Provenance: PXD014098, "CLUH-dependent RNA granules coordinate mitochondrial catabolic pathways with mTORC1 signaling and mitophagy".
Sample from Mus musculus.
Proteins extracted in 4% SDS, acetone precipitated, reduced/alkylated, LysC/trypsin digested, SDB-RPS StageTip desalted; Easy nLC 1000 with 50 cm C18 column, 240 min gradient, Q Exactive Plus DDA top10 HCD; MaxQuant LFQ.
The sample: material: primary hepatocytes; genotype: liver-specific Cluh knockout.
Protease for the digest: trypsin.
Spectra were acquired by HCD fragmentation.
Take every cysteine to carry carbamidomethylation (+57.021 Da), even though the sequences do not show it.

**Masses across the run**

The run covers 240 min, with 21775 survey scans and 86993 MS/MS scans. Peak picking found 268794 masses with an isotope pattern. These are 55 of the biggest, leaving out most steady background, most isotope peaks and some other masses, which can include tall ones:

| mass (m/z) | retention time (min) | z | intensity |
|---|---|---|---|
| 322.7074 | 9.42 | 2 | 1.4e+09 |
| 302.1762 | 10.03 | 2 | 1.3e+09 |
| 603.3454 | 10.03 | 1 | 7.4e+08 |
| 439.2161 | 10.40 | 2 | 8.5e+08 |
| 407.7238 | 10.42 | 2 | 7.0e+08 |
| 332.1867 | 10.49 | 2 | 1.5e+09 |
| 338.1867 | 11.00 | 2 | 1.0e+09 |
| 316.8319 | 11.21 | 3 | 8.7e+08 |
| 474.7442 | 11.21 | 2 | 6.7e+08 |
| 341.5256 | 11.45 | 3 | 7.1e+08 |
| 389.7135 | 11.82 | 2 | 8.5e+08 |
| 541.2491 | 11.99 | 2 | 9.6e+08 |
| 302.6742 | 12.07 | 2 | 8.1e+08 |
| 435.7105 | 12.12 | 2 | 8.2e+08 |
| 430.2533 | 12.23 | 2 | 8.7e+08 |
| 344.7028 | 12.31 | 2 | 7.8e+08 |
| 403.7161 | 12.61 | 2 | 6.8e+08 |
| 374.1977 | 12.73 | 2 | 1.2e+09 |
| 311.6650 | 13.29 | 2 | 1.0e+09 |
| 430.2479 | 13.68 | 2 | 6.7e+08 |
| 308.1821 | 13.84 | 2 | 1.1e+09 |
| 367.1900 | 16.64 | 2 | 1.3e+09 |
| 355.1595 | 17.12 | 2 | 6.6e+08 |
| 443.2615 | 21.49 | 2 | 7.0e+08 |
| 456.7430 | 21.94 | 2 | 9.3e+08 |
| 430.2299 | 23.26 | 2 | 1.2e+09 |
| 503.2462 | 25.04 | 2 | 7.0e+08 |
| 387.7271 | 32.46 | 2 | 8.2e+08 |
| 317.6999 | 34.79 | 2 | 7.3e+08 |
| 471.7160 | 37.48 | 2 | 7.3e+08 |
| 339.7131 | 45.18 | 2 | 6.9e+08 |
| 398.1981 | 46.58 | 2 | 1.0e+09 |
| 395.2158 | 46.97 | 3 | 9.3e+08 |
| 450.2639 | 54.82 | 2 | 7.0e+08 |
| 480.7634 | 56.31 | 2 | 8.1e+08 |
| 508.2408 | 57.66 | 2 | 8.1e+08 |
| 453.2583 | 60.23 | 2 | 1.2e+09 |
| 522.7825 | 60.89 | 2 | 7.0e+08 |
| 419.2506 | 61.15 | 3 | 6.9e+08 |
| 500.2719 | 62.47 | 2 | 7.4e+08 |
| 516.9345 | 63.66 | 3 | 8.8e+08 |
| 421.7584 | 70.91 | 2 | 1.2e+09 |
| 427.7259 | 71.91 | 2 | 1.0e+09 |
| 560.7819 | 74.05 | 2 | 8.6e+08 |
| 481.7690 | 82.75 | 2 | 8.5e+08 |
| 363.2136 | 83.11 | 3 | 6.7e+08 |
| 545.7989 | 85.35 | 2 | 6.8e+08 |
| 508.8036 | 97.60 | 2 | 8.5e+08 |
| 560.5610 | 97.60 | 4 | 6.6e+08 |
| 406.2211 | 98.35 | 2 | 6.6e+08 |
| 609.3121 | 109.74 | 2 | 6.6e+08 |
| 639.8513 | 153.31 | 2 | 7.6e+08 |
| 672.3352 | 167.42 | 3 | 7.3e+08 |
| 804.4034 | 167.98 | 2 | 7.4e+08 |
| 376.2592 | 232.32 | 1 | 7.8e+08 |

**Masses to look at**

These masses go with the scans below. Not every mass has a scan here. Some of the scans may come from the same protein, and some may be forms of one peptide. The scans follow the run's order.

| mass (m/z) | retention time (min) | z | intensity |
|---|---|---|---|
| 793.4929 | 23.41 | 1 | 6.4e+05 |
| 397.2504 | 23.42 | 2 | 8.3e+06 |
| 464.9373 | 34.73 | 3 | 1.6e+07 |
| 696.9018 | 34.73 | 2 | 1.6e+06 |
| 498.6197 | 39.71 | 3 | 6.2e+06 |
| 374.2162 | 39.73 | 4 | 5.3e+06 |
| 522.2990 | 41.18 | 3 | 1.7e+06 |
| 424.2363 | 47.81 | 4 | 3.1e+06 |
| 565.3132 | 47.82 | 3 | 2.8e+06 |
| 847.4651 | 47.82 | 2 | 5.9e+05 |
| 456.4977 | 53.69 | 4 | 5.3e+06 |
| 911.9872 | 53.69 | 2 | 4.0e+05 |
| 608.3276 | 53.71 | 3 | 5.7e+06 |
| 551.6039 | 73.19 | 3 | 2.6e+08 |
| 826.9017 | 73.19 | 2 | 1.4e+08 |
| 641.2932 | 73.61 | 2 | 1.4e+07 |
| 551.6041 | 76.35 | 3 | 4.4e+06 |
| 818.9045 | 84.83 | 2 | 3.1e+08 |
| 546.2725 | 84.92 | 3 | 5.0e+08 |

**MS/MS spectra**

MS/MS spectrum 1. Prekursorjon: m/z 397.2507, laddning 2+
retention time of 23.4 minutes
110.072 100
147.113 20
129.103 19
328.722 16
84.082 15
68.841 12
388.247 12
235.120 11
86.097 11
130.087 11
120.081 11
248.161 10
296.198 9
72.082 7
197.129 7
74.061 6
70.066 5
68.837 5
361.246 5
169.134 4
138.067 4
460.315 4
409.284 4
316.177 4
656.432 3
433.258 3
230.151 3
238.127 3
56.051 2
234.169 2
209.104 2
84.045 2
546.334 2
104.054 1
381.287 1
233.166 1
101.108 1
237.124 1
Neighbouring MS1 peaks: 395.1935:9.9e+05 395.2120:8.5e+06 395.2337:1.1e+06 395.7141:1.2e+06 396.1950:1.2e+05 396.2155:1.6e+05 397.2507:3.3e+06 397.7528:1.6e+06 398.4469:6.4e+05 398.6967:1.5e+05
Best hit: HPVVLTK (prob. 0.99)
Protein: Carbamoyl-phosphate synthase [ammonia], mitochondrial (Cps1, Q8C196)
Ion assignments: 70.066 (P immonium); 72.082 (V immonium); 74.061 (T immonium); 84.082 (K-NH3 immonium); 86.097 (L/I immonium); 101.108 (K immonium); 110.072 (H immonium); 129.103 (y1-H2O); 130.087 (y1-NH3); 147.113 (y1); 169.134 (PV-CO internal); 197.129 (PV internal); 230.151 (y2-H2O); 235.120 (b2); 248.161 (y2); 296.198 (PVV internal); 316.177 (b3-H2O); 328.722 (y6(2+)); 361.246 (y3); 388.247 (precursor-H2O(2+)); 409.284 (PVVL internal); 433.258 (b4); 460.315 (y4); 656.432 (y6)

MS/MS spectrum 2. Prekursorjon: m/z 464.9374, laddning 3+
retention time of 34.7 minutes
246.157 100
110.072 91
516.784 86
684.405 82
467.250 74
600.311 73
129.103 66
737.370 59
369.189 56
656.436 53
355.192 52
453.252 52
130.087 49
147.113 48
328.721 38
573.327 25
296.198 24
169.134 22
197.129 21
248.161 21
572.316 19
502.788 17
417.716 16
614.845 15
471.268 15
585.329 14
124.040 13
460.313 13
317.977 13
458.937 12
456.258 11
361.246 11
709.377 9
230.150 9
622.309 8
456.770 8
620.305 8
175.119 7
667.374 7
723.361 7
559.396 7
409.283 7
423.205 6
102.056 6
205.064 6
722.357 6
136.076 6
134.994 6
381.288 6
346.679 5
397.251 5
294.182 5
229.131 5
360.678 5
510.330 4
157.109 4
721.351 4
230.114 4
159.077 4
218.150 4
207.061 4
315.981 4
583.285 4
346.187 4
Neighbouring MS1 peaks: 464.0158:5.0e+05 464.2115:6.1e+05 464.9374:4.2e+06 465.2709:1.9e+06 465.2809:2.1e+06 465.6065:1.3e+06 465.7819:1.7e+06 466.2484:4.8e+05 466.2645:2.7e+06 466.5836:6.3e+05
Relative to scan 1, this peptide measures about 599.30 Da heavier. Recurring here: that scan's y1, y2, y3, y4, y6 and y6(2+).
Best hit: RVSQEHPVVLTK (prob. 0.99)
Protein: Carbamoyl-phosphate synthase [ammonia], mitochondrial (Cps1, Q8C196)
Ion assignments: 102.056 (E immonium); 110.072 (H immonium); 129.103 (y1-H2O); 130.087 (y1-NH3); 147.113 (y1); 169.134 (PV-CO internal); 197.129 (PV internal); 230.150 (y2-H2O); 248.161 (y2); 296.198 (PVV internal); 328.721 (y6(2+)); 360.678 (b6-NH3(2+)); 361.246 (y3); 369.189 (b6(2+)); 397.251 (y7(2+)); 409.283 (PVVL internal); 417.716 (b7(2+)); 458.937 (precursor-H2O(3+)); 460.313 (y4); 467.250 (b8(2+)); 471.268 (b4); 510.330 (PVVLT internal); 516.784 (b9(2+)); 572.316 (a5); 573.327 (b10(2+)); 583.285 (b5-NH3); 600.311 (b5); 614.845 (b11-H2O(2+)); 656.436 (y6); 709.377 (a6); 737.370 (b6)

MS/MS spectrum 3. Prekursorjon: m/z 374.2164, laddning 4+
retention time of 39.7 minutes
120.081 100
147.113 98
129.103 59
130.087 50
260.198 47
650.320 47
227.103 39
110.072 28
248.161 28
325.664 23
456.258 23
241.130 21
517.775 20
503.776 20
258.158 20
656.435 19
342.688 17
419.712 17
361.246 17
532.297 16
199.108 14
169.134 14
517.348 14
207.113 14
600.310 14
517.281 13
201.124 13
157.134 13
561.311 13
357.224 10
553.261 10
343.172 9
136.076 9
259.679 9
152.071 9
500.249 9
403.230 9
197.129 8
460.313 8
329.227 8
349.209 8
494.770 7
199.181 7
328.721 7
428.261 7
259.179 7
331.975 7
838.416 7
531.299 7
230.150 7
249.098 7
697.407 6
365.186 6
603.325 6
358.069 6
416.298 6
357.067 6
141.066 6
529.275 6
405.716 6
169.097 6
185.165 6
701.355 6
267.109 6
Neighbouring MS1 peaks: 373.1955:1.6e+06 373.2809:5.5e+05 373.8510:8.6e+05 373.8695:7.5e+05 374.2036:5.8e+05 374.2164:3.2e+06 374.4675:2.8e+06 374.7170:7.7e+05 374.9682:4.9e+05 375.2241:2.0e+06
Compared with scan 2, the neutral mass is about 101.05 Da heavier. Shared peaks include scan 2's y1, y2, y3, y4, y6 and y6(2+). Moved by the same mass, divided by the ion's charge: scan 2's b5 to 701.355 (b6 here), b6 to 838.416 (b7 here), b6(2+) to 419.712 (b7(2+) here), b8(2+) to 517.775 (b9(2+) here).
Best hit: TRVSQEHPVVLTK (prob. 0.99)
Protein: Carbamoyl-phosphate synthase [ammonia], mitochondrial (Cps1, Q8C196)
Ion assignments: 110.072 (H immonium); 129.103 (y1-H2O); 130.087 (y1-NH3); 147.113 (y1); 230.150 (y2-H2O); 241.130 (b2-NH3); 248.161 (y2); 258.158 (b2); 328.721 (y6(2+)); 329.227 (a3); 357.224 (b3); 361.246 (y3); 419.712 (b7(2+)); 460.313 (y4); 517.775 (b9(2+)); 656.435 (y6); 701.355 (b6); 838.416 (b7)

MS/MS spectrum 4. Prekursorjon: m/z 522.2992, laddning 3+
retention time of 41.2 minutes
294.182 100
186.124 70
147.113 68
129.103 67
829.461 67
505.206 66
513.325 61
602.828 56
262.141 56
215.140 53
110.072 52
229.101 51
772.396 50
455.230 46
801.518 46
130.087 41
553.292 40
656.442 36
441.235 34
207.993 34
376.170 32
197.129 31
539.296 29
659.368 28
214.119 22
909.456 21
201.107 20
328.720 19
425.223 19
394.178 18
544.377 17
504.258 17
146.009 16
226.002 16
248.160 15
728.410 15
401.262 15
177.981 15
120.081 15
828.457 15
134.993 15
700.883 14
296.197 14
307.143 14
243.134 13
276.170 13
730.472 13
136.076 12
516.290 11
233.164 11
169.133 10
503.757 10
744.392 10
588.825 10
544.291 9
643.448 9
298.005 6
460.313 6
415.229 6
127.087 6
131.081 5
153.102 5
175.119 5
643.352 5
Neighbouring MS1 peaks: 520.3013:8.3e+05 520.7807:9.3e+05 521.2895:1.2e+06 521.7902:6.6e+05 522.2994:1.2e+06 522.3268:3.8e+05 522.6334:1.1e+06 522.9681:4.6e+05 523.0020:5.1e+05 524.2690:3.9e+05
Compared with scan 3, this peptide measures about 71.04 Da heavier. Recurring here: that scan's y1, y2, y4, y6 and y6(2+). Shifted by that mass, divided by the ion's charge: that scan's b6 to 772.396 (b7 here), b7 to 909.456 (b8 here), b7(2+) to 455.230 (b8(2+) here), b9(2+) to 553.292 (b10(2+) here).
Best hit: ATRVSQEHPVVLTK (prob. 0.99)
Protein: Carbamoyl-phosphate synthase [ammonia], mitochondrial (Cps1, Q8C196)
Ion assignments: 110.072 (H immonium); 129.103 (y1-H2O); 130.087 (y1-NH3); 147.113 (y1); 248.160 (y2); 296.197 (PVV internal); 328.720 (y6(2+)); 455.230 (b8(2+)); 460.313 (y4); 503.757 (b9(2+)); 516.290 (precursor-H2O(3+)); 544.291 (b10-H2O(2+)); 553.292 (b10(2+)); 602.828 (b11(2+)); 643.352 (b6); 656.442 (y6); 659.368 (b12(2+)); 700.883 (b13-H2O(2+)); 772.396 (b7); 909.456 (b8)

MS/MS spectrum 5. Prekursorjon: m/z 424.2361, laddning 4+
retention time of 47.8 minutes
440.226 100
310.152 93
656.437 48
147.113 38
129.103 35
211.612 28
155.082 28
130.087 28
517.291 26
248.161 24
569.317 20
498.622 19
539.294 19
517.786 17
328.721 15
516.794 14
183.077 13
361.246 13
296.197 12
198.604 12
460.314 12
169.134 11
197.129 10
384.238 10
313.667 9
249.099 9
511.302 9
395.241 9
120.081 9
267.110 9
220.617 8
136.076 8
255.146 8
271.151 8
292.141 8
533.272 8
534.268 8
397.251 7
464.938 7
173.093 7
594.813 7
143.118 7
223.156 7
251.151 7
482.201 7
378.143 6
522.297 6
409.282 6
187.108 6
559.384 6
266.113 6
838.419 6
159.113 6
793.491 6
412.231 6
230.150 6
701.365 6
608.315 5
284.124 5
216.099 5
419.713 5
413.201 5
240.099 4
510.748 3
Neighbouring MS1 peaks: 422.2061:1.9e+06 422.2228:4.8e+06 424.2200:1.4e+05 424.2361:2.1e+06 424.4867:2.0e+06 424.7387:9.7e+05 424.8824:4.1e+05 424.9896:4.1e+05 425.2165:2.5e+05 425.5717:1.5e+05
Against scan 4, this peptide measures about 129.04 Da heavier. Recurring here: scan 4's y1, y2, y4, y6 and y6(2+).
Best hit: EATRVSQEHPVVLTK (prob. 0.99)
Protein: Carbamoyl-phosphate synthase [ammonia], mitochondrial (Cps1, Q8C196)
Ion assignments: 129.103 (y1-H2O); 130.087 (y1-NH3); 147.113 (y1); 159.113 (VS-CO internal); 169.134 (PV-CO internal); 173.093 (a2); 183.077 (b2-H2O); 187.108 (VS internal); 197.129 (PV internal); 216.099 (SQ internal); 220.617 (b4-H2O(2+)); 230.150 (y2-H2O); 248.161 (y2); 249.099 (EH-H2O internal); 267.110 (EH internal); 284.124 (b3-H2O); 296.197 (PVV internal); 313.667 (b6-H2O(2+)); 328.721 (y6(2+)); 361.246 (y3); 397.251 (y7(2+)); 409.282 (PVVL internal); 440.226 (b4-H2O); 460.314 (y4); 464.938 (y12(3+)); 482.201 (SQEH internal); 498.622 (y13(3+)); 510.748 (b9-H2O(2+)); 516.794 (y9-H2O(2+)); 517.291 (y9-NH3(2+)); 522.297 (y14(3+)); 539.294 (b5-H2O); 559.384 (y5); 569.317 (y10(2+)); 656.437 (y6); 793.491 (y7)

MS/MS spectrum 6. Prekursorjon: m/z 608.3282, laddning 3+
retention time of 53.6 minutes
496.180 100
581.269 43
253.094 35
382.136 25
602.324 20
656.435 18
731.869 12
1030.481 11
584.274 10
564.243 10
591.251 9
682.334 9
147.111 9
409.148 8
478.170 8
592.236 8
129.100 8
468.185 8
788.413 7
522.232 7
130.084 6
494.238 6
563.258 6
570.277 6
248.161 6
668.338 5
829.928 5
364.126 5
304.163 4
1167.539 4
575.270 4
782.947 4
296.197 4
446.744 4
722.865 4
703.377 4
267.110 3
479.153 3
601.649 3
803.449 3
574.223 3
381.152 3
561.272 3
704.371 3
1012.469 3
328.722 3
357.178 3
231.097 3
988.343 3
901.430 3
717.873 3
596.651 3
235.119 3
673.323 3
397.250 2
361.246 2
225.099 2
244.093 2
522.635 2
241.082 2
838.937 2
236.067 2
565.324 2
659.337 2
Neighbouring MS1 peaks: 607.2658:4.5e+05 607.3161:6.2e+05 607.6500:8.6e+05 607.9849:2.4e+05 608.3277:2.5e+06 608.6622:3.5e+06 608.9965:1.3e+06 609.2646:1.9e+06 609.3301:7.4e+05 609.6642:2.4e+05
Against scan 5, the neutral mass is about 129.05 Da heavier. The peaks in common include scan 5's y1, y2, y3, y6, y6(2+) and y7(2+).
Best hit: EEATRVSQEHPVVLTK (prob. 0.99)
Protein: Carbamoyl-phosphate synthase [ammonia], mitochondrial (Cps1, Q8C196)
Ion assignments: 130.084 (y1-NH3); 147.111 (y1); 231.097 (a2); 241.082 (b2-H2O); 248.161 (y2); 296.197 (PVV internal); 328.722 (y6(2+)); 361.246 (y3); 397.250 (y7(2+)); 575.270 (b10-H2O(2+)); 584.274 (b10(2+)); 602.324 (precursor-H2O(3+)); 656.435 (y6); 668.338 (b6-H2O); 673.323 (b12-H2O(2+)); 682.334 (b12(2+)); 722.865 (b13-H2O(2+)); 731.869 (b13(2+)); 782.947 (y14(2+)); 788.413 (b14(2+)); 829.928 (b15-H2O(2+)); 838.937 (b15(2+)); 901.430 (b8); 1012.469 (b9-H2O); 1030.481 (b9); 1167.539 (b10)

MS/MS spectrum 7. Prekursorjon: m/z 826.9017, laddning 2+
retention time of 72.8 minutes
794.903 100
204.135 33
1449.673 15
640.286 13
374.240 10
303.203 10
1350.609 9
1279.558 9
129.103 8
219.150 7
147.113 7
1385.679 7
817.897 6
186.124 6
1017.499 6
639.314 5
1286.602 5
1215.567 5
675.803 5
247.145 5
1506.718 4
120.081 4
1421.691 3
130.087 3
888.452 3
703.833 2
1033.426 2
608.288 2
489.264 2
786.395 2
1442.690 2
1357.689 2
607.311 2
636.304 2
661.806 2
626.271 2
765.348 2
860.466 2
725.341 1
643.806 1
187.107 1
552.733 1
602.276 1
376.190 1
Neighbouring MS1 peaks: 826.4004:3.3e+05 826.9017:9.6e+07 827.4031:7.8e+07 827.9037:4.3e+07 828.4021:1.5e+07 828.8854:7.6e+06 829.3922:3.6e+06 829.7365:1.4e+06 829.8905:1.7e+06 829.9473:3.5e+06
Best hit: FVEGAREVEM[Oxidation]DAVGK (prob. 0.99)
Protein: Carbamoyl-phosphate synthase [ammonia], mitochondrial (Cps1, Q8C196)
Ion assignments: 120.081 (F immonium); 129.103 (y1-H2O); 130.087 (y1-NH3); 147.113 (y1); 186.124 (y2-H2O); 187.107 (y2-NH3); 204.135 (y2); 219.150 (a2); 247.145 (b2); 303.203 (y3); 374.240 (y4); 376.190 (b3); 489.264 (y5); 607.311 (y12-CH4SO(2+)); 636.304 (y6); 639.314 (y12(2+)); 640.286 (b11(2+)); 675.803 (b12(2+)); 703.833 (y13(2+)); 725.341 (b13(2+)); 765.348 (y7); 794.903 (precursor-CH4SO(2+)); 817.897 (precursor-H2O(2+)); 860.466 (a8); 888.452 (b8); 1017.499 (b9); 1215.567 (b11-CH4SO); 1279.558 (b11); 1286.602 (b12-CH4SO); 1350.609 (b12); 1385.679 (b13-CH4SO); 1442.690 (b14-CH4SO); 1449.673 (b13)

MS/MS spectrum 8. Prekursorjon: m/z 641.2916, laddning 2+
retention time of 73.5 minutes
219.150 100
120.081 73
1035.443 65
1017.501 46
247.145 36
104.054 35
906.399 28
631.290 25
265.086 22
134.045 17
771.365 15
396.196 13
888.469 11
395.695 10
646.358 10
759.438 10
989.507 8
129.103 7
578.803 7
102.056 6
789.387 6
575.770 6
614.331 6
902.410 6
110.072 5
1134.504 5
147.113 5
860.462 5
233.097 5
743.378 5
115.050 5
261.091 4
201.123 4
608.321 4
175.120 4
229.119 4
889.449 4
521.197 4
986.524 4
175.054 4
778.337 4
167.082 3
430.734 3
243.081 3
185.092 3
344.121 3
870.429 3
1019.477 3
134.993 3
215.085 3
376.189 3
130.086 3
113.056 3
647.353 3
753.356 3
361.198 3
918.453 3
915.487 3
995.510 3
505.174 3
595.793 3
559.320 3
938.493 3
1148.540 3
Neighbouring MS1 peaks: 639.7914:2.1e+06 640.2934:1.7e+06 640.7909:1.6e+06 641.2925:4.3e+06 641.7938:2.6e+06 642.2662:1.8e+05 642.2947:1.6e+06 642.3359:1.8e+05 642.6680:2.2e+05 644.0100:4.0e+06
Against scan 7, this peptide measures about 371.22 Da lighter. The peaks in common include that scan's b2, b3, b8 and b9. Moved by the same mass: scan 7's y6 to 265.086 (y2 here).
Best hit: FVEGAREVEMD (prob. 0.99)
Protein: Carbamoyl-phosphate synthase [ammonia], mitochondrial (Cps1, Q8C196)
Ion assignments: 102.056 (E immonium); 104.054 (M immonium); 120.081 (F immonium); 134.045 (y1); 201.123 (VE-CO internal); 219.150 (a2); 229.119 (VE internal); 233.097 (EM-CO internal); 243.081 (EM-H2O internal); 247.145 (b2); 261.091 (EM internal); 265.086 (y2); 376.189 (b3); 778.337 (y6); 789.387 (b7); 860.462 (a8); 888.469 (b8); 906.399 (y8); 989.507 (a9); 1017.501 (b9); 1035.443 (y9); 1134.504 (y10); 1148.540 (b10)

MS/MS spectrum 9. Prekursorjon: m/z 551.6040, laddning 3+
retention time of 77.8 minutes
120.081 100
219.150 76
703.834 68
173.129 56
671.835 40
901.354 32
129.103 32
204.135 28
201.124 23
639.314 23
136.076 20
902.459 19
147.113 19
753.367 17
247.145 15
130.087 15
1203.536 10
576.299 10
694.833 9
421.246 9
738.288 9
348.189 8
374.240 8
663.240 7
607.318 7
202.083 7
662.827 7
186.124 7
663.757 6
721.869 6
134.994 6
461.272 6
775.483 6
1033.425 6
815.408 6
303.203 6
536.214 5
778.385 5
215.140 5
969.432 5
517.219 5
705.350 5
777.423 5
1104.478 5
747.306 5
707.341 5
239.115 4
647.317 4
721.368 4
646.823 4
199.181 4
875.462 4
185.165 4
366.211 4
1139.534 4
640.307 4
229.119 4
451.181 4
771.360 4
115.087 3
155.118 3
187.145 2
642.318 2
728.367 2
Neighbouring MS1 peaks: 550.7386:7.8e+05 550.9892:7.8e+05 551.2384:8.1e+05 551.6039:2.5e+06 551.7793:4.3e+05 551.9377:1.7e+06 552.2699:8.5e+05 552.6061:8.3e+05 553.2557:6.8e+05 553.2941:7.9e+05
Same neutral mass as scan 7, at another charge, but 5 min later. Shared peaks include that scan's b2, y1, y2, y3, y4, y12(2+) and y13(2+).
Best hit: FVEGAREVEM[Oxidation]DAVGK (prob. 0.99)
Protein: Carbamoyl-phosphate synthase [ammonia], mitochondrial (Cps1, Q8C196)
Ion assignments: 120.081 (F immonium); 129.103 (y1-H2O); 130.087 (y1-NH3); 147.113 (y1); 186.124 (y2-H2O); 201.124 (VE-CO internal); 204.135 (y2); 219.150 (a2); 229.119 (VE internal); 247.145 (b2); 303.203 (y3); 348.189 (a3); 374.240 (y4); 639.314 (y12(2+)); 671.835 (y13-CH4SO(2+)); 694.833 (y13-H2O(2+)); 703.834 (y13(2+)); 721.368 (y14-CH4SO(2+)); 721.869 (y14-CH4SO(2+)+i); 753.367 (y14(2+))

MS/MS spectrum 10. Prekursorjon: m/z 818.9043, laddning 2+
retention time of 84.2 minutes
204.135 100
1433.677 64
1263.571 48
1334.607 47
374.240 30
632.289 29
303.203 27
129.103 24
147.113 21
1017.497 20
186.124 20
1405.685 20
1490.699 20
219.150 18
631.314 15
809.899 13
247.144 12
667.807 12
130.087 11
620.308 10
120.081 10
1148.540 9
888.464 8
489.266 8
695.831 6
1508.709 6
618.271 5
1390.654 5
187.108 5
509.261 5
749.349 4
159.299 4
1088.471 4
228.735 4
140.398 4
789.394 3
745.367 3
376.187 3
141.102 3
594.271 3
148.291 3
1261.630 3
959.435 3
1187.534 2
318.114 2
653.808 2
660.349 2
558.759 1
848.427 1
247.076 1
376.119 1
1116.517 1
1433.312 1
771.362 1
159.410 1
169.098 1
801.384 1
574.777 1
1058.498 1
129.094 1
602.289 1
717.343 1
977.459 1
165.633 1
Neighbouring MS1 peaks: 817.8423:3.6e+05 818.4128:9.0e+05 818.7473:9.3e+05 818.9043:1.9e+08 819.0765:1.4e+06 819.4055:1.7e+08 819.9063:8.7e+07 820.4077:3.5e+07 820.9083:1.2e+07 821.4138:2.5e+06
Relative to scan 7, this peptide measures about 15.99 Da lighter. Shared peaks include that scan's b3, b8, b9, y1, y2, y3, y4 and y5. Moved by the same mass, divided by the ion's charge: that scan's b11 to 1263.571, b11(2+) to 632.289, b12 to 1334.607, b12(2+) to 667.807, b13 to 1433.677.
Best hit: FVEGAREVEMDAVGK (prob. 0.99)
Protein: Carbamoyl-phosphate synthase [ammonia], mitochondrial (Cps1, Q8C196)
Ion assignments: 120.081 (F immonium); 129.103 (y1-H2O); 130.087 (y1-NH3); 147.113 (y1); 186.124 (y2-H2O); 187.108 (y2-NH3); 204.135 (y2); 219.150 (a2); 247.076 (MD internal); 247.144 (b2); 303.203 (y3); 318.114 (MDA internal); 374.240 (y4); 376.119 (EMD internal); 376.187 (b3); 489.266 (y5); 509.261 (b9(2+)); 574.777 (b10(2+)); 602.289 (y6-H2O); 620.308 (y6); 631.314 (y12(2+)); 632.289 (b11(2+)); 660.349 (b6); 667.807 (b12(2+)); 695.831 (y13(2+)); 717.343 (b13(2+)); 745.367 (y14(2+)); 749.349 (y7); 789.394 (b7); 809.899 (precursor-H2O(2+)); 848.427 (y8); 888.464 (b8); 977.459 (y9); 1017.497 (b9); 1148.540 (b10); 1261.630 (y12); 1263.571 (b11); 1334.607 (b12); 1390.654 (y13); 1405.685 (a13); 1433.677 (b13); 1490.699 (b14)

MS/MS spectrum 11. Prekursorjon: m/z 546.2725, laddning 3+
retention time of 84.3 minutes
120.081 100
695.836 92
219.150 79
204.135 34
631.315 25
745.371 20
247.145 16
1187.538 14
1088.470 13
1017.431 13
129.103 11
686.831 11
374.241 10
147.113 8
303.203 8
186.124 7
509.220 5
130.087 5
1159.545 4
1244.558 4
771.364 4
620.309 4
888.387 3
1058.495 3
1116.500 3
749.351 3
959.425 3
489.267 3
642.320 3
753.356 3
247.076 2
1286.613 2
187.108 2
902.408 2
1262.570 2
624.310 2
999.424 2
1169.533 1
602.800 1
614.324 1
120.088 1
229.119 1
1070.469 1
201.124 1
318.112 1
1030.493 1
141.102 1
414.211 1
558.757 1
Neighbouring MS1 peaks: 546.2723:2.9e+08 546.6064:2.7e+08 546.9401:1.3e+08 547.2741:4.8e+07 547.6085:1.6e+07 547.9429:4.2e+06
Same neutral mass as scan 10, in a different charge state and at about the same time. Shared peaks include that scan's y3, y4, y5, y6, y7, y12(2+), y13(2+) and y14(2+).
Best hit: FVEGAREVEMDAVGK (prob. 0.99)
Protein: Carbamoyl-phosphate synthase [ammonia], mitochondrial (Cps1, Q8C196)
Ion assignments: 120.081 (F immonium); 129.103 (y1-H2O); 130.087 (y1-NH3); 147.113 (y1); 186.124 (y2-H2O); 187.108 (y2-NH3); 201.124 (VE-CO internal); 204.135 (y2); 219.150 (a2); 229.119 (VE internal); 247.076 (MD internal); 247.145 (b2); 303.203 (y3); 318.112 (MDA internal); 374.241 (y4); 414.211 (EGAR internal); 489.267 (y5); 602.800 (y11(2+)); 620.309 (y6); 631.315 (y12(2+)); 686.831 (y13-H2O(2+)); 695.836 (y13(2+)); 745.371 (y14(2+)); 749.351 (y7)

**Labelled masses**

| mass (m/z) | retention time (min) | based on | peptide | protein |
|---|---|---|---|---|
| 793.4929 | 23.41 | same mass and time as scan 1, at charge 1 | HPVVLTK | Cps1 |
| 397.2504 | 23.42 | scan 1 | HPVVLTK | Cps1 |
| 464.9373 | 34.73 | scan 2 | RVSQEHPVVLTK | Cps1 |
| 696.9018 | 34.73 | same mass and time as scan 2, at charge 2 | RVSQEHPVVLTK | Cps1 |
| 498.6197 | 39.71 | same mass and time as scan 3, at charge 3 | TRVSQEHPVVLTK | Cps1 |
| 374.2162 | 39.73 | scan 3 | TRVSQEHPVVLTK | Cps1 |
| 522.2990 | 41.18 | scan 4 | ATRVSQEHPVVLTK | Cps1 |
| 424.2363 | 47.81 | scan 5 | EATRVSQEHPVVLTK | Cps1 |
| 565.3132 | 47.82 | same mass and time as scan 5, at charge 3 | EATRVSQEHPVVLTK | Cps1 |
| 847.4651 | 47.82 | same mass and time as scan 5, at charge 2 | EATRVSQEHPVVLTK | Cps1 |
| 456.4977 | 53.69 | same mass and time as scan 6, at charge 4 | EEATRVSQEHPVVLTK | Cps1 |
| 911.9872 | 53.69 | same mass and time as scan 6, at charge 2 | EEATRVSQEHPVVLTK | Cps1 |
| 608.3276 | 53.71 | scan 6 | EEATRVSQEHPVVLTK | Cps1 |
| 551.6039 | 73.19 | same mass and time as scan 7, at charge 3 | FVEGAREVEM[Oxidation]DAVGK | Cps1 |
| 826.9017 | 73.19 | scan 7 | FVEGAREVEM[Oxidation]DAVGK | Cps1 |
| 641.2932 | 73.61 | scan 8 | FVEGAREVEMD | Cps1 |
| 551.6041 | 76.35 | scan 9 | FVEGAREVEM[Oxidation]DAVGK | Cps1 |
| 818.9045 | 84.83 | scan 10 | FVEGAREVEMDAVGK | Cps1 |
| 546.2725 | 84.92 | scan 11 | FVEGAREVEMDAVGK | Cps1 |

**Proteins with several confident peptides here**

- Scans 1, 2, 3, 4, 5, 6, 7, 8, 9, 10 and 11: 8 peptides of Carbamoyl-phosphate synthase [ammonia], mitochondrial (Cps1, Q8C196). These scans cover residues 1153-1183 of its 1500 residues.